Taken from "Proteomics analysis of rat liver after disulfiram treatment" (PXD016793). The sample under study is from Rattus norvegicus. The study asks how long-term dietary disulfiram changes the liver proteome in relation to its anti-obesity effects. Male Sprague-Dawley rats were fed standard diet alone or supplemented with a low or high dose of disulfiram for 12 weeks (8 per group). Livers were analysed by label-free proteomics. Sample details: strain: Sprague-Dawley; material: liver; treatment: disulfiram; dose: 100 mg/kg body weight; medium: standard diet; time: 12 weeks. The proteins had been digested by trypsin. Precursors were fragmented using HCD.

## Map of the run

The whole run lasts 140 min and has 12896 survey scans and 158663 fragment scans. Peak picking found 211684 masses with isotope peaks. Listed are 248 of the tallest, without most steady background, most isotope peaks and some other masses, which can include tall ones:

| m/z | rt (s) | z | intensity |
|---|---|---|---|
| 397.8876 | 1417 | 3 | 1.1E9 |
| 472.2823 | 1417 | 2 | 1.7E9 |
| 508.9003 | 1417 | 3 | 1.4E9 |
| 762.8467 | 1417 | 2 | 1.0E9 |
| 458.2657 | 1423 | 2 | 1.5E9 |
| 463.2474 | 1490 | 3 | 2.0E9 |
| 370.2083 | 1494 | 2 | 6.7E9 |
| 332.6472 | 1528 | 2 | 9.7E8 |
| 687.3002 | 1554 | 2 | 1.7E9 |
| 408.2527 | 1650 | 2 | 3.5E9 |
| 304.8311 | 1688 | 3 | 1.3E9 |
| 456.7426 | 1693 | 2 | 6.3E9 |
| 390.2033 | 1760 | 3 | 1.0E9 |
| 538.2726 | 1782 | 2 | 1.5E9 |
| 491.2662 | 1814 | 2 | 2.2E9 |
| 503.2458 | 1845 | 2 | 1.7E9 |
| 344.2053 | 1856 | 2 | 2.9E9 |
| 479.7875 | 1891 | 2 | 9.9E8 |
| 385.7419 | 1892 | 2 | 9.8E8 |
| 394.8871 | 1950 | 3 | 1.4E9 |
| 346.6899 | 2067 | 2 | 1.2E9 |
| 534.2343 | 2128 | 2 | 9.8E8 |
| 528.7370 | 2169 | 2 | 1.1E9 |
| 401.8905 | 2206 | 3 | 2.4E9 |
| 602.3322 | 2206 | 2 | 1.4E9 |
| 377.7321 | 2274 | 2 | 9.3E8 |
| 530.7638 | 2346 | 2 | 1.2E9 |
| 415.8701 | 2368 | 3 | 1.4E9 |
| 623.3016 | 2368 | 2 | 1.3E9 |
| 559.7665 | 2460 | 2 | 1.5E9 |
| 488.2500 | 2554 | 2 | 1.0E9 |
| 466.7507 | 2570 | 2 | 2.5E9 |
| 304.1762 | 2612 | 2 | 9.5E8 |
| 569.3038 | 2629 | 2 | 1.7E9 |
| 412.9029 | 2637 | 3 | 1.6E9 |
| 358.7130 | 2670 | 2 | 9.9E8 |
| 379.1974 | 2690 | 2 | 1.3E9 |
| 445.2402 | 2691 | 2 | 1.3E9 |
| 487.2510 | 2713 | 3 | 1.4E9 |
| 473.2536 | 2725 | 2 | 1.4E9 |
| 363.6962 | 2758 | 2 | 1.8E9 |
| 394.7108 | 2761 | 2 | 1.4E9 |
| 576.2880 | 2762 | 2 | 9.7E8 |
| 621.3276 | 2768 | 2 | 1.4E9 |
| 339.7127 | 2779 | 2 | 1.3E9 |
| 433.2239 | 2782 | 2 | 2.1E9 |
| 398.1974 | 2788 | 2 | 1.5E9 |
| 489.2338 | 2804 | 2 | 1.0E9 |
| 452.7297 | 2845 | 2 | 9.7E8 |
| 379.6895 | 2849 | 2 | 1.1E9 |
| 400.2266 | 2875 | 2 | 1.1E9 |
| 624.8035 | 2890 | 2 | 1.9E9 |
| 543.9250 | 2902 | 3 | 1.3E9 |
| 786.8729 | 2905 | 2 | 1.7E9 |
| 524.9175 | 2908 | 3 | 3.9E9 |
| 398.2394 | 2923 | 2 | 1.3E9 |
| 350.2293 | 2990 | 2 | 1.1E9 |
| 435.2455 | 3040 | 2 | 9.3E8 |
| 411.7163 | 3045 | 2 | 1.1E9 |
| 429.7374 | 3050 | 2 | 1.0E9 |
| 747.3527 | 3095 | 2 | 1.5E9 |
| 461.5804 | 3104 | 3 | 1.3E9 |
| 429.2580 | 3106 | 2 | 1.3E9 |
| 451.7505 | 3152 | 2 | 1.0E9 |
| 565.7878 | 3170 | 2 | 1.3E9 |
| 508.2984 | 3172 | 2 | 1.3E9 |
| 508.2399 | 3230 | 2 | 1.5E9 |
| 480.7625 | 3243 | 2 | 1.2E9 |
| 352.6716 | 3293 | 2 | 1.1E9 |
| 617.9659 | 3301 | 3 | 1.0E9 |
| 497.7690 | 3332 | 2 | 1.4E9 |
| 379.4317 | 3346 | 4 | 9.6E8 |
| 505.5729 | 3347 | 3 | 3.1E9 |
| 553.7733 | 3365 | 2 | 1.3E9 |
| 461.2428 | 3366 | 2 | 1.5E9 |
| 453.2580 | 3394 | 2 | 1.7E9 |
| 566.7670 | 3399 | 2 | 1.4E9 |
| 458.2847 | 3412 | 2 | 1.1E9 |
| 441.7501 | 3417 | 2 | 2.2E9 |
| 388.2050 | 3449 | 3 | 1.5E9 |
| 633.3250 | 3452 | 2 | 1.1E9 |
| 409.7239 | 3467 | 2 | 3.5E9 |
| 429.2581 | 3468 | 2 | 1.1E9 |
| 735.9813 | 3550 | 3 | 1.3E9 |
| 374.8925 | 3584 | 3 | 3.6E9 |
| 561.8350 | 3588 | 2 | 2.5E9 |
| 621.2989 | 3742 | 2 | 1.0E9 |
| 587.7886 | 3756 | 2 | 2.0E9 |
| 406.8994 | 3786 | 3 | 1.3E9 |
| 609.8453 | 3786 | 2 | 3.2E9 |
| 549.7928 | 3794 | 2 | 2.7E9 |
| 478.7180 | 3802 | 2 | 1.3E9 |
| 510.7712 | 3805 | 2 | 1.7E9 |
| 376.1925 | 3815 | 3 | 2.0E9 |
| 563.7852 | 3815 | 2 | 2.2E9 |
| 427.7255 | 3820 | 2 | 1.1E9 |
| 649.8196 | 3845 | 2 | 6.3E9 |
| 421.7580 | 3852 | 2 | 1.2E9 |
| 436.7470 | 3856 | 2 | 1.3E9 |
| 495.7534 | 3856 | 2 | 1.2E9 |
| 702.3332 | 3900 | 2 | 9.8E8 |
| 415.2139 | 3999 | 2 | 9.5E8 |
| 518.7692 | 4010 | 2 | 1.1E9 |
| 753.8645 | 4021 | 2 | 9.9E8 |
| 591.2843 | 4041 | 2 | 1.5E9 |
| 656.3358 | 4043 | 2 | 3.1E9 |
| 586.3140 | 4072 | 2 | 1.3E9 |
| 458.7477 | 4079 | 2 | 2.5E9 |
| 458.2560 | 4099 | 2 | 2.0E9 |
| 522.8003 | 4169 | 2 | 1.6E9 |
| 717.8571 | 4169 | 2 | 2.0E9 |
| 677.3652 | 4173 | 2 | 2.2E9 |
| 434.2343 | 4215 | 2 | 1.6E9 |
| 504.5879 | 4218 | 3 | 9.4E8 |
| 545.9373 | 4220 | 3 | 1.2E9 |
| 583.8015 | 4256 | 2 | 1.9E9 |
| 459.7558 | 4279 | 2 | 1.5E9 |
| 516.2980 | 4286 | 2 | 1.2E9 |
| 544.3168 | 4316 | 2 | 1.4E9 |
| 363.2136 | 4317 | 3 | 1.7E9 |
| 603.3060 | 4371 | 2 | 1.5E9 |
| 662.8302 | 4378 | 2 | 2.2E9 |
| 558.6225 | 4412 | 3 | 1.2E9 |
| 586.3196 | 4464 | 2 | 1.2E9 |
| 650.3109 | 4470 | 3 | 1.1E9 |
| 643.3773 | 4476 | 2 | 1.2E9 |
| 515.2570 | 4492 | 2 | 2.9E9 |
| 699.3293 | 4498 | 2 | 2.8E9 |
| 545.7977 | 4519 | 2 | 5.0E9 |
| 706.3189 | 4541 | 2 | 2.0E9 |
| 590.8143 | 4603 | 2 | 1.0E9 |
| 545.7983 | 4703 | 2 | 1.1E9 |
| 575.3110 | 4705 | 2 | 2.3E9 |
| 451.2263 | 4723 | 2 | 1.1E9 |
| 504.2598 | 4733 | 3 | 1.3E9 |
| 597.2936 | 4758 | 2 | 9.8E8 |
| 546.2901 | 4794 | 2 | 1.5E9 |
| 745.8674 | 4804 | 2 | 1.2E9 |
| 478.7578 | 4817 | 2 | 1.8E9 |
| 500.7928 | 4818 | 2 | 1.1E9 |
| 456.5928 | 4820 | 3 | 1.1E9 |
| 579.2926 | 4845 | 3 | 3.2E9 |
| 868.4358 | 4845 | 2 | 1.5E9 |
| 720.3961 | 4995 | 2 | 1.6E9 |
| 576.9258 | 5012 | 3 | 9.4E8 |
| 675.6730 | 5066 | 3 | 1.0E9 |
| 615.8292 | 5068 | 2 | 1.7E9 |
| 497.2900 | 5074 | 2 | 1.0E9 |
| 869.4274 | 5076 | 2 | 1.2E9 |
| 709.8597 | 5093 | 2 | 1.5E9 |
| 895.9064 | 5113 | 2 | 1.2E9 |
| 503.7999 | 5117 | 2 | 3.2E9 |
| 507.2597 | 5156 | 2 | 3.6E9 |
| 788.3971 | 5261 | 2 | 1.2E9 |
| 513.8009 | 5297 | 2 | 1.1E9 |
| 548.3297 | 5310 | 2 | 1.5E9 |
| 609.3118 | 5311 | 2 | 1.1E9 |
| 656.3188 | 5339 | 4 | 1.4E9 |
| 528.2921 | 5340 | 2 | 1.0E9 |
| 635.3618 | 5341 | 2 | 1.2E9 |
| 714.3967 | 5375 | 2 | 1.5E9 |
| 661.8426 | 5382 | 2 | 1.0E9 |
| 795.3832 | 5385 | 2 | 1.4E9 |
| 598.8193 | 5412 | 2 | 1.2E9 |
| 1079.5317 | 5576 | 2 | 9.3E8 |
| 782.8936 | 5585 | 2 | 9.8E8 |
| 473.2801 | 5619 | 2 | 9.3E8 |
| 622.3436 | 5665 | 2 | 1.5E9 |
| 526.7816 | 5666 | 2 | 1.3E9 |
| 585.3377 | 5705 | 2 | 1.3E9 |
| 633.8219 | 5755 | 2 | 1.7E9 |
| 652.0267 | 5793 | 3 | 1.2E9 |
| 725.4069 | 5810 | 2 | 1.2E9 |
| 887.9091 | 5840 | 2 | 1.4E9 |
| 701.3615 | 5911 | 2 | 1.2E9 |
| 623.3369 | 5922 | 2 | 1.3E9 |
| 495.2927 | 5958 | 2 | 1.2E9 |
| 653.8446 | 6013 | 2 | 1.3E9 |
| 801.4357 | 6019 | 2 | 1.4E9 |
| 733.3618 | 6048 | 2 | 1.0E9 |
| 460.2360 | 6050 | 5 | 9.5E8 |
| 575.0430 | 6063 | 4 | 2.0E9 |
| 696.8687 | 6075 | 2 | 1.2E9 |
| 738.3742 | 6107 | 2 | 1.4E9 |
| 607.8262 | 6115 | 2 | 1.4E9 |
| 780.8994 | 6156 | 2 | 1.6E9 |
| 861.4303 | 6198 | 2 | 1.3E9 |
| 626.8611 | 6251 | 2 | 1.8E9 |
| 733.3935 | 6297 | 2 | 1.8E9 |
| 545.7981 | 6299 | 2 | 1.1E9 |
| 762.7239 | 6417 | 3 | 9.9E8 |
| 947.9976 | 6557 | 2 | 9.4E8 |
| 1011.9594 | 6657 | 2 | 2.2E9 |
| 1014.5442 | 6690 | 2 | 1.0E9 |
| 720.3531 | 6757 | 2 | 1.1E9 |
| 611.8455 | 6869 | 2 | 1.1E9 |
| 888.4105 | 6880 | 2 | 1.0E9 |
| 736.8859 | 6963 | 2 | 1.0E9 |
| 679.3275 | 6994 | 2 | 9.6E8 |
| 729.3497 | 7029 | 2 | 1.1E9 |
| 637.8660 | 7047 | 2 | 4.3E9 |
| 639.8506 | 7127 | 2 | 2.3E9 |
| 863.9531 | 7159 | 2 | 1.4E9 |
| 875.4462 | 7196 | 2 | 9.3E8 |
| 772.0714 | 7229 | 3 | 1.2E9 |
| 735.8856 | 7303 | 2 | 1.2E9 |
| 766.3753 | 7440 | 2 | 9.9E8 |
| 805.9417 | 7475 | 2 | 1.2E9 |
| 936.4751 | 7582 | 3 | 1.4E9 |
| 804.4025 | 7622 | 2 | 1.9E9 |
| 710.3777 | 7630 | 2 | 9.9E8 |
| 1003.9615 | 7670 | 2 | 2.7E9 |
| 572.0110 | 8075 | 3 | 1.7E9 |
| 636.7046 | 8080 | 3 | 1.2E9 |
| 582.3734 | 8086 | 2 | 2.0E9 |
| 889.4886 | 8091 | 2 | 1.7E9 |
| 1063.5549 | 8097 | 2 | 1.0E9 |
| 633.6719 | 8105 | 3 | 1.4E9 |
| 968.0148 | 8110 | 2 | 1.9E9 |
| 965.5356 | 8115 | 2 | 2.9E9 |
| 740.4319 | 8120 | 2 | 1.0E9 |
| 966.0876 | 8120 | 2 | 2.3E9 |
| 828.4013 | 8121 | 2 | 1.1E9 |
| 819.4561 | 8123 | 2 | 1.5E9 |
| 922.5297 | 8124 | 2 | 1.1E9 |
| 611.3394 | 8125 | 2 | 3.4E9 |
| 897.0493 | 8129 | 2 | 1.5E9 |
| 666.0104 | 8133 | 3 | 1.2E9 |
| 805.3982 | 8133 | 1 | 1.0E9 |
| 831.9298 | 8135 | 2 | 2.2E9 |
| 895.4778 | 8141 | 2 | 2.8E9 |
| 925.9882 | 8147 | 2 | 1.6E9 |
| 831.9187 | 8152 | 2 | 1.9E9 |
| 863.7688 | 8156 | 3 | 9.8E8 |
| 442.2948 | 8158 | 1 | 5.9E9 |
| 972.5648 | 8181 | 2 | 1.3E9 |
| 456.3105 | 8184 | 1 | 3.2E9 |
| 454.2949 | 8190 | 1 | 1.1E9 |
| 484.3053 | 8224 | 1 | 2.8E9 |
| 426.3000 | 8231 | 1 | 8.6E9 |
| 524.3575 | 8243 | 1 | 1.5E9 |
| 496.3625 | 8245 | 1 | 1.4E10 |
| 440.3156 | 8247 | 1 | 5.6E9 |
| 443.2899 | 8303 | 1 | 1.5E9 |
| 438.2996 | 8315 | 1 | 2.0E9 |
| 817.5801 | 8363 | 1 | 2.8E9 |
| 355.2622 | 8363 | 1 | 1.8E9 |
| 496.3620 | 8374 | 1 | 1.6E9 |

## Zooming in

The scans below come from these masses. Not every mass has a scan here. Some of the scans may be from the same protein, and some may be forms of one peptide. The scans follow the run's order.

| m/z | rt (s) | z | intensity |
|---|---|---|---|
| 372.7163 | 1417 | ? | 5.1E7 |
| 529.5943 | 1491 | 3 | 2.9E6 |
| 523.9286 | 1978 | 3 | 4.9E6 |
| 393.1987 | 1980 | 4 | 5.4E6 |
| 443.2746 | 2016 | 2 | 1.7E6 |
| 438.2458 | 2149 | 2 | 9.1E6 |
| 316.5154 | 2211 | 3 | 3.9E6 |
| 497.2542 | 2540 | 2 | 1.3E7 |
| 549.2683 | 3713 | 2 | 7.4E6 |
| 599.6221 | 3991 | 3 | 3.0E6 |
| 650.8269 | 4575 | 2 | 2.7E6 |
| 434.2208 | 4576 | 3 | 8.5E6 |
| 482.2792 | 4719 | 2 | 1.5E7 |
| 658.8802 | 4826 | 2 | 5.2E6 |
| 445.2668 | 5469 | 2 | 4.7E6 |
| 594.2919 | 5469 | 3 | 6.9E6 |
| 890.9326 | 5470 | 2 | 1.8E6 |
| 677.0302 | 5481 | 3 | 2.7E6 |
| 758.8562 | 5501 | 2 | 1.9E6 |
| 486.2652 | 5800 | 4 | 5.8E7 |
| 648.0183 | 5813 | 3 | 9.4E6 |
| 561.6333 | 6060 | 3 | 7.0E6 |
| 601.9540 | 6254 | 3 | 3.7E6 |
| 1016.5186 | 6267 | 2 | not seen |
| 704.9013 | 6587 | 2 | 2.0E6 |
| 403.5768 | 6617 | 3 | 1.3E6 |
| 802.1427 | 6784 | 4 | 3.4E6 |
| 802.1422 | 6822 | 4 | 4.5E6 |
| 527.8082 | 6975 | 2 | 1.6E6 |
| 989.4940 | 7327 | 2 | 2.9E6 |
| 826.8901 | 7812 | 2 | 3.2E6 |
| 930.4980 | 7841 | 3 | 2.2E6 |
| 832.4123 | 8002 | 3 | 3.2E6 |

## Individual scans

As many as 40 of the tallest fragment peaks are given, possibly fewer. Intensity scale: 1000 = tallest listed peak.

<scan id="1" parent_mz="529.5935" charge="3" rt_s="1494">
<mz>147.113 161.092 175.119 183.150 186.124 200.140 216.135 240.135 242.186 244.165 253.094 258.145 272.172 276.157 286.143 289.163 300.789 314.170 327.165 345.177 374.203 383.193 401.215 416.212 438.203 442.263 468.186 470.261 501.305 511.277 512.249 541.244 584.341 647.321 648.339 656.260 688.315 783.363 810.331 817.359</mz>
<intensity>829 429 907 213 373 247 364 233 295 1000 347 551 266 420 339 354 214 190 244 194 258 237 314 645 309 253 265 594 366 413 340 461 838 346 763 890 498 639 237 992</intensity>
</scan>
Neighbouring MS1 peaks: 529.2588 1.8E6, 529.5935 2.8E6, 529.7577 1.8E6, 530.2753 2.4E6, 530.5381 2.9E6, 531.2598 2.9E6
Best match: TSTNHDPGKPLSGM(+15.99)K selected as M+1 - 0.70; other - 0.30
Annotated peaks: y1 147.113, a2 161.092, internal LSG-H2O 240.135, internal LSG 258.145, y4-CH4SO 374.203, y4 438.203, internal TNHD 468.186, b5 541.244, y6-CH4SO 584.341, y6 648.339, b6 656.260, b8 810.331

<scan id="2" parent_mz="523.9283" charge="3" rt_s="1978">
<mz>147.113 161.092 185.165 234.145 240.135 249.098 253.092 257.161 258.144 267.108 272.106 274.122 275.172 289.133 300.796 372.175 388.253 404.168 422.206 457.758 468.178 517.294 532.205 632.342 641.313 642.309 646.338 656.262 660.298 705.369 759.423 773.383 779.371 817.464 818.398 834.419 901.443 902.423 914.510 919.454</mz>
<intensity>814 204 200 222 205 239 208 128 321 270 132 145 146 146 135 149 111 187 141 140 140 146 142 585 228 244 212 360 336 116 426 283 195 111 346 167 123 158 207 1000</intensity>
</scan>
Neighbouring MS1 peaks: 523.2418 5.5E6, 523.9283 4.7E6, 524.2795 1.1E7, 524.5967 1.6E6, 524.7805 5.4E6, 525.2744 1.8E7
Best match: TSTNHDPGKPLSGMK - 0.90
Annotated peaks: y1 147.113, a2 161.092, internal LSG-H2O 240.135, internal LSG 258.144, y4 422.206, y9++ 457.758, y6 632.342, b6 656.262, y8 817.464, y9 914.510
Likely also present: KC(+57.02)LEELQK/2 at m/z 524.28, with y2 275.172, b2 289.133, y3 388.253, y4 517.294, y5 646.338, b5 660.298, y6 759.423, b6 773.383, b7 901.443, y7 919.454

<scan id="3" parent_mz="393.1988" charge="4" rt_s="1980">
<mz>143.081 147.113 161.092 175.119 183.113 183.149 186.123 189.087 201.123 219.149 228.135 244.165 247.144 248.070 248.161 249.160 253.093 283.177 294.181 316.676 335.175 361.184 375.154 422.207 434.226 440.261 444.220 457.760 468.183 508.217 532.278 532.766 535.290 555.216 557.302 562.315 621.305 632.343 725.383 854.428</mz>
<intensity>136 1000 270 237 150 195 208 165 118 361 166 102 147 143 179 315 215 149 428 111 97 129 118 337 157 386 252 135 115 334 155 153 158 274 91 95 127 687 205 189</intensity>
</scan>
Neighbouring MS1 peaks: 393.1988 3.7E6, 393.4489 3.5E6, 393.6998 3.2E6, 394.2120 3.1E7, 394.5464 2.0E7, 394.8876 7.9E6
The same neutral mass as scan 2, at another charge and at about the same time. Recurring here: scan 2's y1, y4, y6 and y9++.
Best match: TSTNHDPGKPLSGMK - 0.99
Annotated peaks: y1 147.113, a2 161.092, b2 189.087, internal PGK 283.177, y6++ 316.676, y3 335.175, y4 422.207, y9++ 457.760, internal TNHD 468.183, y5 535.290, y6 632.343

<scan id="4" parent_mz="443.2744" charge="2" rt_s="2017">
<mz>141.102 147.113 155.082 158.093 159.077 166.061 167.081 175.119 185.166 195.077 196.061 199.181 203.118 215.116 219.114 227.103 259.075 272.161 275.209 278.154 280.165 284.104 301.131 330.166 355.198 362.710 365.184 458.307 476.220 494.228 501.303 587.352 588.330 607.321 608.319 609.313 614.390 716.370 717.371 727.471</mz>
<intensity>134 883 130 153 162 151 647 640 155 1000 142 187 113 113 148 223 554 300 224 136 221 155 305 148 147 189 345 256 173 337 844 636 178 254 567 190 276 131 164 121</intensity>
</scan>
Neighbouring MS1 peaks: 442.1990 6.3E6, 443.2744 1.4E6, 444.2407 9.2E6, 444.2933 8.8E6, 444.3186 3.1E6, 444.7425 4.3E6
Best match: SAIIPEKK - 0.98
Annotated peaks: y1 147.113, b2 159.077, b3 272.161, y2 275.209, internal PEK 355.198, y4 501.303, y5 614.390, y6 727.471

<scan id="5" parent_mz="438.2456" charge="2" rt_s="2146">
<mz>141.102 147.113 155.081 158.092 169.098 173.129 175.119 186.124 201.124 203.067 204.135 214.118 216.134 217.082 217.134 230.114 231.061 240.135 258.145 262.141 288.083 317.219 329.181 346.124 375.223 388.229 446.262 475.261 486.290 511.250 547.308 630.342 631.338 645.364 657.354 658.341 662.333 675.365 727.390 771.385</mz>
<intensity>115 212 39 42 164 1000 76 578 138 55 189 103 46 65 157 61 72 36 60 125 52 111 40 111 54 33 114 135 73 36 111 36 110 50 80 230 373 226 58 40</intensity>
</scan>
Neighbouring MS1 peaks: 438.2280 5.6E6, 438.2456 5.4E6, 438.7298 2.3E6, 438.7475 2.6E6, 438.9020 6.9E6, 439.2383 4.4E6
Best match: TVQTALDK - 0.99
Annotated peaks: y1 147.113, a2 173.129, b2 201.124, internal QT 230.114, y2 262.141, b3 329.181, y3 375.223, y4 446.262, y5 547.308, y6-H2O 657.354, y6-NH3 658.341, y6 675.365

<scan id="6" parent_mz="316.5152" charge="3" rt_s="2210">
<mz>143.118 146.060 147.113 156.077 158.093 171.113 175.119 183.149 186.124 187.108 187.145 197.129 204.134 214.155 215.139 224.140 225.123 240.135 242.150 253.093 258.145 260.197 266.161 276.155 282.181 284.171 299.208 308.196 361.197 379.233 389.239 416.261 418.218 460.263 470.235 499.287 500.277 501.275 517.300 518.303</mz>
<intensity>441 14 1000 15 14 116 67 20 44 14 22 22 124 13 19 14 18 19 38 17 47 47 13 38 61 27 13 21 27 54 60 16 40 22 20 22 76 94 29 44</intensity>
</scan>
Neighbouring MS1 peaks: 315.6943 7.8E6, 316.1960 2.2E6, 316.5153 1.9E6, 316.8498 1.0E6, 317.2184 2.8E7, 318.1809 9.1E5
Best match: PPLAVADHK - 0.65; YRPAALEK - 0.05; other - 0.30
Annotated peaks (top candidate): internal AV-CO 143.118, y1 147.113, internal AV 171.113, internal AVA 242.150, internal DH 253.093, y2-H2O 266.161, internal PLA 282.181, y2 284.171, b3 308.196, b4 379.233, y4 470.235

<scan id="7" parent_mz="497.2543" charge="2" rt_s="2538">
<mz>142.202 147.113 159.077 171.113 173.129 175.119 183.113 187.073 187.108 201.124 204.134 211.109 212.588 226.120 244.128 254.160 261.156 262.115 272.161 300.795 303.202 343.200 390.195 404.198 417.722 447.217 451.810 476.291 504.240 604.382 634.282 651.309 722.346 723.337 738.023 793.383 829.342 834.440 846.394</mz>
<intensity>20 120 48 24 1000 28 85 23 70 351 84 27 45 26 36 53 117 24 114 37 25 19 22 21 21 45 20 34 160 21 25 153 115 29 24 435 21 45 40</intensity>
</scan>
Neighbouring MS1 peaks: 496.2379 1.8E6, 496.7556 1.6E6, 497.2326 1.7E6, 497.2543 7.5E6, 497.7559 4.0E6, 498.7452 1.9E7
Best match: TVAAFGGENK - 0.99
Annotated peaks: y1 147.113, internal GE-CO 159.077, internal VA 171.113, a2 173.129, b2-H2O 183.113, internal GE 187.073, b2 201.124, y2-NH3 244.128, y2 261.156, b3 272.161, b4 343.200, y3 390.195, y4 447.217, y5 504.240, y6-NH3 634.282, y6 651.309, y7 722.346, y8 793.383

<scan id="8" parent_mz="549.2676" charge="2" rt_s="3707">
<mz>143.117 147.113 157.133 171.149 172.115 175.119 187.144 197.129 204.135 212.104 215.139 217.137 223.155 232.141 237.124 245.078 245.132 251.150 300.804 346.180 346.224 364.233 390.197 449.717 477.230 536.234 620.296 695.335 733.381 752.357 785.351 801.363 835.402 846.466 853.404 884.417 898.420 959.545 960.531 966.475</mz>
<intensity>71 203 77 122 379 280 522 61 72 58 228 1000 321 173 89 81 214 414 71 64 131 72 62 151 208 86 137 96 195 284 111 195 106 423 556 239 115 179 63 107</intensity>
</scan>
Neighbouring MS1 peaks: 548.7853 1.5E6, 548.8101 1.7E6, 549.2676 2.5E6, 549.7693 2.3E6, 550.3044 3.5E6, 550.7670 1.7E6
Best match: MLTGFASQDK - 0.99
Annotated peaks: y1 147.113, a2 217.137, b2 245.132, b3 346.180, y3 390.197, y4 477.230, y6 695.335, y7 752.357, y8-H2O 835.402, y8 853.404

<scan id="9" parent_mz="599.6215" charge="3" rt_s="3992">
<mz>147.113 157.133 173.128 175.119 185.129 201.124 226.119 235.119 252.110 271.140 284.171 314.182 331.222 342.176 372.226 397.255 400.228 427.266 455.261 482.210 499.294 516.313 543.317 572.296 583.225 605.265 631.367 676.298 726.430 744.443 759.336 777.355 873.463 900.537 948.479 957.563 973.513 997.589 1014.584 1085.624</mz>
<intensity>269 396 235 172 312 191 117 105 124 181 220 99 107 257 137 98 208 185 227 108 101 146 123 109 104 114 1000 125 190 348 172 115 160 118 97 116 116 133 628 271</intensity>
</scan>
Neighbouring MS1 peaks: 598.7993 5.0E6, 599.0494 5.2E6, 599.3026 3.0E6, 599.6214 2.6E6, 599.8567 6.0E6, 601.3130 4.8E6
Best match: FGREDATM(+15.99)EDIVQAAK - 0.90
Annotated peaks: y1 147.113, y2-NH3 201.124, y5 516.313, b5 605.265, b6 676.298, b7-H2O 759.336, b7 777.355, y8 873.463

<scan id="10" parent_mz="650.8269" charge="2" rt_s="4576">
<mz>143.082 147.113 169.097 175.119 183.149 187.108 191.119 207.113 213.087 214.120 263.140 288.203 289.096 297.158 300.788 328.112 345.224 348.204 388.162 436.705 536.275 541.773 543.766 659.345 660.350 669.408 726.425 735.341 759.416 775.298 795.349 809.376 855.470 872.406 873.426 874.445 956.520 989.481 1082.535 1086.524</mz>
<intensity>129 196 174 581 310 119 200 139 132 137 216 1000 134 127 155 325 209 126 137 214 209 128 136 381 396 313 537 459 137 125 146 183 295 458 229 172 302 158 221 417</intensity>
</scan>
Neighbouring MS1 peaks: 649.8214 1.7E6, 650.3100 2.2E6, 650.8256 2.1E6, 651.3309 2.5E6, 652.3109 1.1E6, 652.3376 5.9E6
Best match: FAPLHSMNDLR - 0.99
Annotated peaks: y1 175.119, a2 191.119, y2 288.203, internal PLH 348.204, y7++ 436.705, y9++ 541.773, y6 735.341, y7 872.406, y9 1082.535
Likely also present: AADKDNC(+57.02)FATEGPNLVAR/3 at m/z 650.31, with b2 143.082, y3 345.224, y6 669.408, y7 726.425, b7 775.298, y8 855.470, y9 956.520

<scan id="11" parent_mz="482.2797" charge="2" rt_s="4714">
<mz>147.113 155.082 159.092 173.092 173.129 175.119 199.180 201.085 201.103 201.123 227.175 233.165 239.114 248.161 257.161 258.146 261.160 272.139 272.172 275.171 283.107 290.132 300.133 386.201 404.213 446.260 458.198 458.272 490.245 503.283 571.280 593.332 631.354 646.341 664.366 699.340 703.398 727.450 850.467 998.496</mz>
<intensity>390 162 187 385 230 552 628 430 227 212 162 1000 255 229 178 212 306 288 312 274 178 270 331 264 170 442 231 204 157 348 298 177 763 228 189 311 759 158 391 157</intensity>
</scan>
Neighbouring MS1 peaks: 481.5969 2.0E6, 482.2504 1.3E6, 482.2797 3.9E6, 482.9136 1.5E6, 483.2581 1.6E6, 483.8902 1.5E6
Best match: IFSIVEQK - 0.99
Annotated peaks: y1 147.113, a2 233.165, y2-H2O 257.161, y2-NH3 258.146, b2 261.160, y2 275.171, y3-H2O 386.201, y3 404.213, y4 503.283, y6 703.398, y7 850.467

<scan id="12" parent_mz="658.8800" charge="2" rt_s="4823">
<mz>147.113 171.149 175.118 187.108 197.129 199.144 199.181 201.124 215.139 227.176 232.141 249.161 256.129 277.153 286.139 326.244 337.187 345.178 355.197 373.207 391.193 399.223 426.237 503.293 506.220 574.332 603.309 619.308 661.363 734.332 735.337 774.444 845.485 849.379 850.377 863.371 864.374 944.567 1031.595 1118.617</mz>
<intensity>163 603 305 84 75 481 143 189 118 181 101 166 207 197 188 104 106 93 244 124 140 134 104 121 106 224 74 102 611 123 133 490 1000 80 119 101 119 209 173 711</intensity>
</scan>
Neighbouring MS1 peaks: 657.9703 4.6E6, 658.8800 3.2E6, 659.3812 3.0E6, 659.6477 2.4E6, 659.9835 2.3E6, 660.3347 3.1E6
Best match: VVSSVALSATAVGR - 0.99
Annotated peaks: a2 171.149, y1 175.118, internal VS 187.108, b2 199.144, internal LS 201.124, y2 232.141, internal SSVA 345.178, b4-H2O 355.197, b4 373.207, y5 503.293, y6 574.332, y7 661.363, y8 774.444, y9 845.485, y11 1031.595, y12 1118.617

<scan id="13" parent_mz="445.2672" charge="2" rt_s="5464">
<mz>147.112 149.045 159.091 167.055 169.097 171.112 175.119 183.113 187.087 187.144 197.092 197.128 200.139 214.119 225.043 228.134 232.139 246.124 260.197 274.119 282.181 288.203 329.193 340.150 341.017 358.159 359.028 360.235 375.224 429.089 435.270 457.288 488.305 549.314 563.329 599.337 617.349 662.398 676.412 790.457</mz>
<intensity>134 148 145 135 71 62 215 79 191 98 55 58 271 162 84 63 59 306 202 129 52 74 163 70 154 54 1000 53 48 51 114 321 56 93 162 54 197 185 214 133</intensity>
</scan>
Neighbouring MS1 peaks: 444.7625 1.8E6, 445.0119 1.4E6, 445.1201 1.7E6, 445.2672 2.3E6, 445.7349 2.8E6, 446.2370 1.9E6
Best match: VNIQFLR - 0.99
Annotated peaks: y1 175.119, b2-NH3 197.092, b2 214.119, y2 288.203, y3 435.270, y4 563.329, y5 676.412, y6 790.457

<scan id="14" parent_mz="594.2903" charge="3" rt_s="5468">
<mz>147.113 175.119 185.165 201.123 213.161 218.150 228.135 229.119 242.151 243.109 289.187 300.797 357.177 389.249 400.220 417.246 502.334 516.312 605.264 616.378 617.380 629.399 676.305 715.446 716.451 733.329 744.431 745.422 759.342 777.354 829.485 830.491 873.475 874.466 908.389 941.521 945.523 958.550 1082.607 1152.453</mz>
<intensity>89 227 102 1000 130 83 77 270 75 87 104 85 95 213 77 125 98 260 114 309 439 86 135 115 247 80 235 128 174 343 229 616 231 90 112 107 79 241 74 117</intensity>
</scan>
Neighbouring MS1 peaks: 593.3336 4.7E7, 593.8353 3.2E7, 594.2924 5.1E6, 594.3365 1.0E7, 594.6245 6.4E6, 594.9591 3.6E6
Compared with scan 9, this peptide measures about 15.99 Da lighter. Recurring here: scan 9's b5, b6, b7, y1, y5 and y8.
Best match: FGREDATMEDIVQAAK - 0.99
Annotated peaks: y1 147.113, internal IV-CO 185.165, y2-NH3 201.123, internal IV 213.161, y2 218.150, internal VQ 228.135, y3 289.187, y4-NH3 400.220, y4 417.246, y5 516.312, b5 605.264, y6 629.399, b6 676.305, y7 744.431, b7-H2O 759.342, b7 777.354, y8 873.475, b8 908.389, b10 1152.453
Likely also present: DLQNVNITLR/2 at m/z 593.34, with y1 175.119, b2 229.119, b3 357.177, y3 389.249, y4 502.334, y5 616.378, y6 715.446, y7 829.485

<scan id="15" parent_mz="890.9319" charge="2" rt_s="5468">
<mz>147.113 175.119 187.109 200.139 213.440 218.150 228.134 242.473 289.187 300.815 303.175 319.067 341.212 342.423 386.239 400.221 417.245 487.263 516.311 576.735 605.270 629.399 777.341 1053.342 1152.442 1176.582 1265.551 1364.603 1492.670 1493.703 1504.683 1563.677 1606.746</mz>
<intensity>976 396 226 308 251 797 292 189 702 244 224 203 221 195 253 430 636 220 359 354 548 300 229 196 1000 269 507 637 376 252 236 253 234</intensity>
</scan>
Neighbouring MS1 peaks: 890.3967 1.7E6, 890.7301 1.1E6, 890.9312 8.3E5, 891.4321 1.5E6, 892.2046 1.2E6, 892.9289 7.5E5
Same neutral mass as scan 14, at another charge and at about the same time. The peaks in common include that scan's b7, b10, y1, y2, y3, y4, y5 and y6.
Best match: FGREDATMEDIVQAAK - 0.99
Annotated peaks: y1 147.113, y2-H2O 200.139, y2 218.150, internal VQ 228.134, y3 289.187, y4-NH3 400.221, y4 417.245, y5 516.311, b10++ 576.735, b5 605.270, y6 629.399, b7 777.341, b10 1152.442, y11 1176.582, b11 1265.551, b12 1364.603, b13 1492.670

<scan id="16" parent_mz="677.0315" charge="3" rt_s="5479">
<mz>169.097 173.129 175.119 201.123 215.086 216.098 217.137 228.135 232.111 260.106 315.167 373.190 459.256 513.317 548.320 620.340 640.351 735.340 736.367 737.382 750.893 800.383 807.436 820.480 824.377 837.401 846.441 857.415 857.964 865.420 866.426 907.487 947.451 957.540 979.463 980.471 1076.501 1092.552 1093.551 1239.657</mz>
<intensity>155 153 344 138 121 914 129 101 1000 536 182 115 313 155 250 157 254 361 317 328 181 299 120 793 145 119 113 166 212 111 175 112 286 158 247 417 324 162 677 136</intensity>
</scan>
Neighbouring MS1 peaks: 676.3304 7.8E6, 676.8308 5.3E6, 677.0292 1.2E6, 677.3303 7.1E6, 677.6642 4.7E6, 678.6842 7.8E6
Best match: TNVTLNFGPQHPAAHGVLR - 0.90
Annotated peaks: y1 175.119, b2 216.098, b3 315.167, y12++ 620.340, y14++ 750.893, y15++ 807.436, y8 820.480, y16++ 857.964, y17++ 907.487, y9 957.540

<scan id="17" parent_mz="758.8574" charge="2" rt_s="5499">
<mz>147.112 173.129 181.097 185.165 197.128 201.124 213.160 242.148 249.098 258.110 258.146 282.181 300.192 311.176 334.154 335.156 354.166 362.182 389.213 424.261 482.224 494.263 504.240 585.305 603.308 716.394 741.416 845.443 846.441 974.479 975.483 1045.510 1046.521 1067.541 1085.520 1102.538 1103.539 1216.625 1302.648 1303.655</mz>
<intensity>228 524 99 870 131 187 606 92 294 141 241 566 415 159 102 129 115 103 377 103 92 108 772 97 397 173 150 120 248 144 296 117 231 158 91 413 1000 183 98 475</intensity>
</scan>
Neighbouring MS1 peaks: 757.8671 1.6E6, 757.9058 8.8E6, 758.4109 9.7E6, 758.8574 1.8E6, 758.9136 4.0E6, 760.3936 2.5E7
Best match: (-17.03)-QLEQEQFHAFEK - 0.90
Annotated peaks: y1 147.112, a2 197.128, y2-H2O 258.146, b3 354.166, b4 482.224, y4 494.263
Likely also present: LVSIGAEEIVDGNAK/2 at m/z 757.91, with b2 213.160, b3 300.192, y4 389.213, y5 504.240, y6 603.308, y7 716.394, y9 974.479, y10 1045.510, y11 1102.538, y13 1302.648

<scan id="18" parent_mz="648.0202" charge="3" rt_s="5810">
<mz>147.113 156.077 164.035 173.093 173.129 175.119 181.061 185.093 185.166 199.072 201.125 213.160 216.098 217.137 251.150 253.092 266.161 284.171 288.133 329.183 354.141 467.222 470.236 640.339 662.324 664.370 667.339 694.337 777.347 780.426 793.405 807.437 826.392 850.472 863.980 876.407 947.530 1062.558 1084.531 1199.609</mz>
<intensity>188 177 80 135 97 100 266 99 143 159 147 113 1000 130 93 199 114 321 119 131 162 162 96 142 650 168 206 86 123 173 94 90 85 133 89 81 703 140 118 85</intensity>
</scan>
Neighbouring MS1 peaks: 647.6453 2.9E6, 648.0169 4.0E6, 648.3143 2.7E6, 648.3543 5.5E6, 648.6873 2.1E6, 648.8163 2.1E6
Best match: SQLSLLTHDPPLAVADHK - 0.99
Annotated peaks: y1 147.113, internal LS-CO 173.129, b2-NH3 199.072, internal LS 201.125, b2 216.098, internal HD 253.092, y2-H2O 266.161, y2 284.171, b3 329.183, internal THD 354.141, internal LTHD 467.222, y4 470.236, y6 640.339, y15++ 807.437, y8 850.472, y16++ 863.980, y9 947.530, y10 1062.558, y11 1199.609

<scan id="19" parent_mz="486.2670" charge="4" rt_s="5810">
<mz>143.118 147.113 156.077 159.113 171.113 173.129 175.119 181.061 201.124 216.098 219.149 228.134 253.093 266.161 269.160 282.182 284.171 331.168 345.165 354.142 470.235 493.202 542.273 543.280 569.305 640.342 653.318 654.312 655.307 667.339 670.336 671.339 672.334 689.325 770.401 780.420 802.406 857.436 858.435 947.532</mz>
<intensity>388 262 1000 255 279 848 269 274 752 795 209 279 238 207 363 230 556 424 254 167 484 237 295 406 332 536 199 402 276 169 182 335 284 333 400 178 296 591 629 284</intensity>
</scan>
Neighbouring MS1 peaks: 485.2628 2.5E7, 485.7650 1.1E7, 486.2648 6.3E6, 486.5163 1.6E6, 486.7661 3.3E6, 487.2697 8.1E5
The same neutral mass as scan 18, in a different charge state and at about the same time. The peaks in common include that scan's b2, y1, y2, y4, y6 and y9.
Best match: SQLSLLTHDPPLAVADHK - 0.90
Annotated peaks: y1 147.113, b2 216.098, y2-H2O 266.161, internal PLA 282.182, y2 284.171, internal THD 354.142, y4 470.235, y5 569.305, y6 640.342, y9 947.532

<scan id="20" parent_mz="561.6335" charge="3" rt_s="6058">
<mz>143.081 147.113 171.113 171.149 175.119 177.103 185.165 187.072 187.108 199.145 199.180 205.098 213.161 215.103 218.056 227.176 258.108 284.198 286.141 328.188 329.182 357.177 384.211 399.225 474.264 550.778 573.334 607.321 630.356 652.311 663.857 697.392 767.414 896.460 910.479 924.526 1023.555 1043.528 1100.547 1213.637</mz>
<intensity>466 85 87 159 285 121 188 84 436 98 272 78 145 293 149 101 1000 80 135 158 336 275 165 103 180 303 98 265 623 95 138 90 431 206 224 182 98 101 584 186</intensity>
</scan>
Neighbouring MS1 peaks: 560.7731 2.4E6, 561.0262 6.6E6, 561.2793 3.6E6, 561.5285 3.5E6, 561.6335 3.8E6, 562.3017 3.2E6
Best match: AADVIIGFEHGVAVER - 0.99
Annotated peaks: b2 143.081, internal IG 171.113, y1 175.119, internal GF-CO 177.103, internal VI-CO 185.165, internal AD 187.072, internal DV-CO 187.108, internal II-CO 199.180, internal GF 205.098, internal VI 213.161, internal DV 215.103, internal II 227.176, b3 258.108, internal IIG 284.198, internal ADV 286.141, internal DVI 328.188, a4 329.182, b4 357.177, y7++ 384.211, internal ADVI 399.225, y4 474.264, y10++ 550.778, y5 573.334, y11++ 607.321, y6 630.356, y12++ 663.857, y7 767.414, y8 896.460, y9 1043.528, y10 1100.547, y11 1213.637

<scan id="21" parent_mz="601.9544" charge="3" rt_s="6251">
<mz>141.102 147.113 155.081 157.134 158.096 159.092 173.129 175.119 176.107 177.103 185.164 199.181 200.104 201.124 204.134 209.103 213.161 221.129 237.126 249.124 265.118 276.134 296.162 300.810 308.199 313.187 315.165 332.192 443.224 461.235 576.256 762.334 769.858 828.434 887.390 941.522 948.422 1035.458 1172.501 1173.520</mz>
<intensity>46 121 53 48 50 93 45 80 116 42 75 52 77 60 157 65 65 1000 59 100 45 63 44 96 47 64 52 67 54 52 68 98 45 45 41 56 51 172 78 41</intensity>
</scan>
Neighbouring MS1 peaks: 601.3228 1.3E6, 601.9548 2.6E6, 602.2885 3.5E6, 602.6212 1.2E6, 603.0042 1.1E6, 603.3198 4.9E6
Best match: TFQALAHSWWDEQGK - 0.99
Annotated peaks: y1 147.113, immonium W 159.092, internal QA 200.104, y2 204.134, internal AH 209.103, a2 221.129, b2 249.124, internal FQ 276.134, internal QAL 313.187, y3-NH3 315.165, y3 332.192, y4-H2O 443.224, y4 461.235, y5 576.256, y6 762.334, y13-NH3++ 769.858, y7 948.422, y8 1035.458, y9 1172.501

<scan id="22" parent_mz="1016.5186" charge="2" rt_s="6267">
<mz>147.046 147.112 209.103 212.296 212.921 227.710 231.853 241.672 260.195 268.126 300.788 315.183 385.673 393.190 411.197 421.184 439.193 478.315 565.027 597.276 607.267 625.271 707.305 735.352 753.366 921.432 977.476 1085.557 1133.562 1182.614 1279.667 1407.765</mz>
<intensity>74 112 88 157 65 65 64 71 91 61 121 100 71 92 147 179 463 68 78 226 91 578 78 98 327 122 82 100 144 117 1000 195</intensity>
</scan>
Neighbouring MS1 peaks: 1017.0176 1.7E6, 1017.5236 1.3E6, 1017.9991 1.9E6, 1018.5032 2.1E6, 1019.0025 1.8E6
Best match: ETAHWKPPPWNDVDVLK - 0.90
Annotated peaks: y1 147.112, internal AH 209.103, y2 260.195, internal WK 315.183, a4 411.197, b4-H2O 421.184, b4 439.193, a5 597.276, b5-H2O 607.267, b5 625.271, b6-H2O 735.352, b6 753.366, y9 1085.557, y10 1182.614, y11 1279.667, y12 1407.765

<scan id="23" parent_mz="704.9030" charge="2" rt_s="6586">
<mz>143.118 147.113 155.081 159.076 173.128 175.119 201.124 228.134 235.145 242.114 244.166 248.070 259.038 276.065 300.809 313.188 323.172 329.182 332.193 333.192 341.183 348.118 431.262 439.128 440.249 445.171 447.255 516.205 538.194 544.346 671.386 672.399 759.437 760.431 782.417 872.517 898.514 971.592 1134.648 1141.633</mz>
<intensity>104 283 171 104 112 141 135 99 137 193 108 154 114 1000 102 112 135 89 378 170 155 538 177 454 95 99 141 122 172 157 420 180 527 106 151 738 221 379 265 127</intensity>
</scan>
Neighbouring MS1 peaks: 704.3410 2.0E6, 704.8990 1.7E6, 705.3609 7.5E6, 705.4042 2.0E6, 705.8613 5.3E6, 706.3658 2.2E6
Best match: GLPGSVVQPAGIWK - 0.90
Annotated peaks: a2 143.118, y1 147.113, y2 333.192, y6 671.386, y7-NH3 782.417, y8 898.514, y11 1141.633
Likely also present: DC(+57.02)YVLSQLVGQK/2 at m/z 705.36, with b2 276.065, y3 332.193, y4 431.262, b3 439.128, b4 538.194, y5 544.346, y6 672.399, y7 759.437, y8 872.517, y9 971.592, y10 1134.648

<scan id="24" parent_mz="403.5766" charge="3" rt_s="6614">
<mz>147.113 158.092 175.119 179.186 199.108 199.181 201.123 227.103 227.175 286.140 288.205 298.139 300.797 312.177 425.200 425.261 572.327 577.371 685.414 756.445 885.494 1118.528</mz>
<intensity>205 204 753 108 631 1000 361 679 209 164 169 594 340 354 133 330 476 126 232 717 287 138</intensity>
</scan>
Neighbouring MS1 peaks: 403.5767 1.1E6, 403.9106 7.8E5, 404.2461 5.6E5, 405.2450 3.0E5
Best match: LLPEAIFLHR - 0.99
Annotated peaks: y1-NH3 158.092, y1 175.119, internal PE-CO 199.108, a2 199.181, internal PE 227.103, b2 227.175, internal PEA 298.139, y2 312.177, y3 425.261, y4 572.327, y5 685.414, y6 756.445, y7 885.494

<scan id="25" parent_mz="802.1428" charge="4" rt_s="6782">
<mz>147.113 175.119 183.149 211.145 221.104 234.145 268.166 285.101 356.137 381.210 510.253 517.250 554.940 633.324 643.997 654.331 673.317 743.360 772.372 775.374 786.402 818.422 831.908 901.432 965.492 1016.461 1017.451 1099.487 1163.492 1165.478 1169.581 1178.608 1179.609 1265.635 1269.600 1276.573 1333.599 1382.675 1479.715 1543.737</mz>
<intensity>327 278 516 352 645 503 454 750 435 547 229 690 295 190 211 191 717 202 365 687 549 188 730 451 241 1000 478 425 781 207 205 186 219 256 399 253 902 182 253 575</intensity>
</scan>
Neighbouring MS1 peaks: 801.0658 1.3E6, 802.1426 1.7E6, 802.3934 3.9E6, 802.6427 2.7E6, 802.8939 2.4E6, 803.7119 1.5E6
Best match: M(+15.99)HAAYIRPGGVHQDLPLGLM(+15.99)DDIYEFSK - 0.99
Annotated peaks: y1 147.113, internal LP-CO 183.149, internal LP 211.145, b2-CH4SO 221.104, y2 234.145, internal PLG 268.166, b2 285.101, b3 356.137, y3 381.210, y4 510.253, b14+++ 517.250, b15+++ 554.940, b18+++ 643.997, y5 673.317, y13++ 772.372, b14++ 775.374, y6 786.402, b15++ 831.908, y7 901.432, b18++ 965.492, y8 1016.461, y9-CH4SO 1099.487, y9 1163.492, b11 1169.581, y11-CH4SO 1269.600, y10 1276.573, y11 1333.599, y12-CH4SO 1382.675, y13 1543.737

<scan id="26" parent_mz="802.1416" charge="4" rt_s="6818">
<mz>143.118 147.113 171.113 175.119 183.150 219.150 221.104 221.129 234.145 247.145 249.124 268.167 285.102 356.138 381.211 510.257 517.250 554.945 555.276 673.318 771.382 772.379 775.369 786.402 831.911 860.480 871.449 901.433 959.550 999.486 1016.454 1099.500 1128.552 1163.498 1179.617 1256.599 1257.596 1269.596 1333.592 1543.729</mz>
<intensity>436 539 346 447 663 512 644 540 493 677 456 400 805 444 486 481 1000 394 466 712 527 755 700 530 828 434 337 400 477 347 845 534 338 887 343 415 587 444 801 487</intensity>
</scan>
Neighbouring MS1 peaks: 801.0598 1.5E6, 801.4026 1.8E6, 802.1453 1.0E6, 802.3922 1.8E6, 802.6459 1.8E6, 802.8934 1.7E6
The same precursor as scan 25. The peaks in common include that scan's y5, y6, y7, y8, y9, y11, y13 and y13++.
Best match: M(+15.99)HAAYIRPGGVHQDLPLGLM(+15.99)DDIYEFSK - 0.99
Annotated peaks: internal LG-CO 143.118, y1 147.113, internal LG 171.113, b2-CH4SO 221.104, y2 234.145, internal PLG 268.167, b2 285.102, b3 356.138, y3 381.211, y4 510.257, b14+++ 517.250, b15+++ 554.945, b15+++ 13C 555.276, y5 673.318, y13++ 772.379, b14++ 775.369, y6 786.402, b15++ 831.911, y7 901.433, y8 1016.454, y9-CH4SO 1099.500, y9 1163.498, y11-CH4SO 1269.596, y11 1333.592, y13 1543.729

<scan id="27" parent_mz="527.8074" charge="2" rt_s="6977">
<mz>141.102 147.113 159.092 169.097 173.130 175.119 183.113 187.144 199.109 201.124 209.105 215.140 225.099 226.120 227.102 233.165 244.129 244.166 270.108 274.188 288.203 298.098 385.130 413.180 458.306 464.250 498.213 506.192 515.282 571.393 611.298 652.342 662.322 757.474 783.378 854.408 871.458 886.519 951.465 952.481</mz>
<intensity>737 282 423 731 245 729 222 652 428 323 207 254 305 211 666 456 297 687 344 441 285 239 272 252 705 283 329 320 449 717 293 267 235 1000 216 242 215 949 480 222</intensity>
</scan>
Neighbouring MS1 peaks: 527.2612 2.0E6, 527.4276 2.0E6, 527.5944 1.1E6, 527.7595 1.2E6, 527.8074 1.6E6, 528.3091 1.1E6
Best match: APEWLGLIR - 0.99
Annotated peaks: a2 141.102, immonium W 159.092, b2 169.097, y1 175.119, y2 288.203, internal PEW 413.180, y4 458.306, y5 571.393, y6 757.474, y7 886.519

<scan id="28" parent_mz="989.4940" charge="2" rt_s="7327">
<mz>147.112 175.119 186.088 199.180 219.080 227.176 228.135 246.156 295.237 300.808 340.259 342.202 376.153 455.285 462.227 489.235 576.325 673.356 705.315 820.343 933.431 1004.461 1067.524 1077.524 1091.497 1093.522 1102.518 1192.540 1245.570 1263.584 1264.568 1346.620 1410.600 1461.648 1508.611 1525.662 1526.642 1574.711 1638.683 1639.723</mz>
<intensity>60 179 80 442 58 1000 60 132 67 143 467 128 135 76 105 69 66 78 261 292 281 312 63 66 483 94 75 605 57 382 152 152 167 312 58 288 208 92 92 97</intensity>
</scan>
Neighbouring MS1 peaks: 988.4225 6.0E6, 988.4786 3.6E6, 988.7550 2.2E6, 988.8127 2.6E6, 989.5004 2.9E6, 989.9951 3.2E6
Best match: ILLLDM(+15.99)ATSALDNESEAR - 0.99
Annotated peaks: y1 175.119, a2 199.180, internal M(+15.99)A 219.080, b2 227.176, y2 246.156, b3 340.259, internal LLD 342.202, internal LDM(+15.99) 376.153, internal LLLD 455.285, y4 462.227, internal LLDM(+15.99) 489.235, y6 705.315, y7 820.343, y8 933.431, y9 1004.461, y10 1091.497, y11 1192.540, y12-H2O 1245.570, y12 1263.584, y13-CH4SO 1346.620, y13 1410.600, y14-CH4SO 1461.648, y14-NH3 1508.611, y14 1525.662

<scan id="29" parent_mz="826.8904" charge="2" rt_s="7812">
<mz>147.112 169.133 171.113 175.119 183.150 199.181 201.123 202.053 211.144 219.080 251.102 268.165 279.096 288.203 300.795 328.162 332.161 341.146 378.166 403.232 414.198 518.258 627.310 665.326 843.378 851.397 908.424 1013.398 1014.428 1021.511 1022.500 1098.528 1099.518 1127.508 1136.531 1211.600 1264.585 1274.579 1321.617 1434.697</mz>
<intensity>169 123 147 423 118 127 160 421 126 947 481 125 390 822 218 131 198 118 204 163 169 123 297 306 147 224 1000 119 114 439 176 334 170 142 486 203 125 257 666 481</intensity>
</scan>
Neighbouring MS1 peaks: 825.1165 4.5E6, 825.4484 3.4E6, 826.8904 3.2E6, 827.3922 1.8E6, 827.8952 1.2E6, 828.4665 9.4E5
Best match: AM(+15.99)LGQDIGWFDDLR - 0.99
Annotated peaks: internal LG 171.113, y1 175.119, b2 219.080, b3-CH4SO 268.165, y2 288.203, b3 332.161, y3 403.232, internal LGQD 414.198, y4 518.258, y5 665.326, y6 851.397, y7 908.424, y8 1021.511, y9 1136.531, y10 1264.585, y11 1321.617, y12 1434.697

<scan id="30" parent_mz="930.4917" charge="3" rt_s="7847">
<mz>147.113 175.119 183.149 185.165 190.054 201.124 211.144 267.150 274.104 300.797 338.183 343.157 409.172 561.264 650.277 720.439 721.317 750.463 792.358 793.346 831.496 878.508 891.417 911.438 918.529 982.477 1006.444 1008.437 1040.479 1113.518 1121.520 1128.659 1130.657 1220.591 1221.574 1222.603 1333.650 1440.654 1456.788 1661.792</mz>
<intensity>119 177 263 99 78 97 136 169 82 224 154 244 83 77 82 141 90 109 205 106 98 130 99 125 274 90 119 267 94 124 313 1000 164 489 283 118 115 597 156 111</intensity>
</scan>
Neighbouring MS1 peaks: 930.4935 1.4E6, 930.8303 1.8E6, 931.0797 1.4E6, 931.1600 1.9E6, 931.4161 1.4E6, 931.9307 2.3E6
Best match: SHLPQDSQDLVLGGDVPISSIQATIAK - 0.90
Annotated peaks: y1 147.113, internal LP-CO 183.149, y2-NH3 201.124, internal LP 211.144, b3 338.183, b10++ 561.264, y8 831.496, y9 918.529, b9 1008.437, b10 1121.520, y11 1128.659, b11 1220.591, b12 1333.650, y15 1456.788, b16 1661.792

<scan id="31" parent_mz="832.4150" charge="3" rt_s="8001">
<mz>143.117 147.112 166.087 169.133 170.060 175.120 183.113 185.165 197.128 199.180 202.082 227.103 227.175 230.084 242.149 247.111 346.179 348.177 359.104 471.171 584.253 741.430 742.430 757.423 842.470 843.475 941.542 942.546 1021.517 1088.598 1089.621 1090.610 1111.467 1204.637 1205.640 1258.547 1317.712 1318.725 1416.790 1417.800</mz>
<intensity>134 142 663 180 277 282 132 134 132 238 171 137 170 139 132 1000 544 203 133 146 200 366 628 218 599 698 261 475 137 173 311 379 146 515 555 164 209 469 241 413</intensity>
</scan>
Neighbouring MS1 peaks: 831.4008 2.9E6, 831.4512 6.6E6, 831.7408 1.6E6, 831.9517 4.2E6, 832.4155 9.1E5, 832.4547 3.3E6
Best match: SNIGIVSQEPVLFDC(+57.02)SIM(+15.99)DNIK - 0.60; other - 0.40
Annotated peaks: y1 147.112, b2 202.082, y9 1111.467, y10 1258.547
Likely also present: VM(+15.99)VLDFVTPTPLGTR/2 at m/z 831.45, with y1 175.120, b2 247.111, b3 346.179, y7 741.430, y8 842.470, y9 941.542

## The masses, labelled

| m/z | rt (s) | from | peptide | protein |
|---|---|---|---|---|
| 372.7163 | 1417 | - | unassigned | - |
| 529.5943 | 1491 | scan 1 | TSTNHDPGKPLSGM(+15.99)K selected as M+1 (uncertain) | Coq3, if the peptide is right |
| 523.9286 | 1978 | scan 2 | TSTNHDPGKPLSGMK | Coq3 |
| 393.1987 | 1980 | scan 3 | TSTNHDPGKPLSGMK | Coq3 |
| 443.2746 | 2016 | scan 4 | SAIIPEKK | Stambp |
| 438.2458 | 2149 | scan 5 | TVQTALDK | Abcb11 |
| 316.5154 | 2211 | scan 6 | PPLAVADHK (uncertain) | Abcb11, if the peptide is right |
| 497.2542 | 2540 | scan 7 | TVAAFGGENK | Abcb11 |
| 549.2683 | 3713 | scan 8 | MLTGFASQDK | Abcb11 |
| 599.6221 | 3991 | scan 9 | FGREDATM(+15.99)EDIVQAAK | Abcb11 |
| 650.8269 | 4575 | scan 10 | FAPLHSMNDLR | Coq3 |
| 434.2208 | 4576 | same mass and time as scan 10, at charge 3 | FAPLHSMNDLR | Coq3 |
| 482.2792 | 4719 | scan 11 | IFSIVEQK | Hars1 |
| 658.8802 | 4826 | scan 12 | VVSSVALSATAVGR | Abcb11 |
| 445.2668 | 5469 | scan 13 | VNIQFLR | Abcb11 |
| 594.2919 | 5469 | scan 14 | FGREDATMEDIVQAAK | Abcb11 |
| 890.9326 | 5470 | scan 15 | FGREDATMEDIVQAAK | Abcb11 |
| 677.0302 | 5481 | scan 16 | TNVTLNFGPQHPAAHGVLR | Ndufs2 |
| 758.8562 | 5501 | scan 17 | (-17.03)-QLEQEQFHAFEK | Stambp |
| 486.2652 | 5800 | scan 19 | SQLSLLTHDPPLAVADHK | Abcb11 |
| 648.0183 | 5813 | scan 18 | SQLSLLTHDPPLAVADHK | Abcb11 |
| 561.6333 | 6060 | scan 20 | AADVIIGFEHGVAVER | Abcb11 |
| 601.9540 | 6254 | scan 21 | TFQALAHSWWDEQGK | Coq3 |
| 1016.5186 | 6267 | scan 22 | ETAHWKPPPWNDVDVLK | Ndufs2 |
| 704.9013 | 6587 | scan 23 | GLPGSVVQPAGIWK | Alg3 |
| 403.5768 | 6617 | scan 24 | LLPEAIFLHR | Alg3 |
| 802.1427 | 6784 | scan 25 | M(+15.99)HAAYIRPGGVHQDLPLGLM(+15.99)DDIYEFSK | Ndufs2 |
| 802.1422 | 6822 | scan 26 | M(+15.99)HAAYIRPGGVHQDLPLGLM(+15.99)DDIYEFSK | Ndufs2 |
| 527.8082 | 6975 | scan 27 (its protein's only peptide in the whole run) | APEWLGLIR | Immunoglobulin V-set domain-containing protein (F1M0U4) (rests on one peptide) |
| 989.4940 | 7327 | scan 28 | ILLLDM(+15.99)ATSALDNESEAR | Abcb11 |
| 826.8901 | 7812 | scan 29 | AM(+15.99)LGQDIGWFDDLR | Abcb11 |
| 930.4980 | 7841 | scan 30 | SHLPQDSQDLVLGGDVPISSIQATIAK | Ptpn23 |
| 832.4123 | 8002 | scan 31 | SNIGIVSQEPVLFDC(+57.02)SIM(+15.99)DNIK (uncertain) | Abcb11, if the peptide is right |

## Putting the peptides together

- Scans 2, 3, 10 and 21: 3 peptides of Ubiquinone biosynthesis O-methyltransferase, mitochondrial (Coq3, Q63159). These scans cover residues 99-124 and 135-149 of its 345 residues. Scan 1 may belong here too.
- Scans 4 and 17: 2 peptides of STAM-binding protein (Stambp, Q8R424). These scans cover residues 82-89 and 156-167 of its 424 residues.
- Scans 5, 7, 8, 9, 12, 13, 14, 15, 18, 19, 20, 28 and 29: 10 peptides of Bile salt export pump (Abcb11, O70127). These scans cover residues 290-299, 518-533, 579-596, 622-637, 703-720, 838-851, 921-930, 1020-1033, 1147-1153 and 1256-1263 of its 1321 residues. Scans 6 and 31 may belong here too.
- Scans 16, 22, 25 and 26: 3 peptides of NADH dehydrogenase [ubiquinone] iron-sulfur protein 2, mitochondrial (Ndufs2, Q641Y2). These scans cover residues 57-73, 78-96 and 222-249 of its 463 residues.
- Scans 23 and 24: 2 peptides of Dol-P-Man:Man(5)GlcNAc(2)-PP-Dol alpha-1,3-mannosyltransferase (Alg3, F1M8K7). These scans cover residues 9-22 and 278-287 of its 459 residues.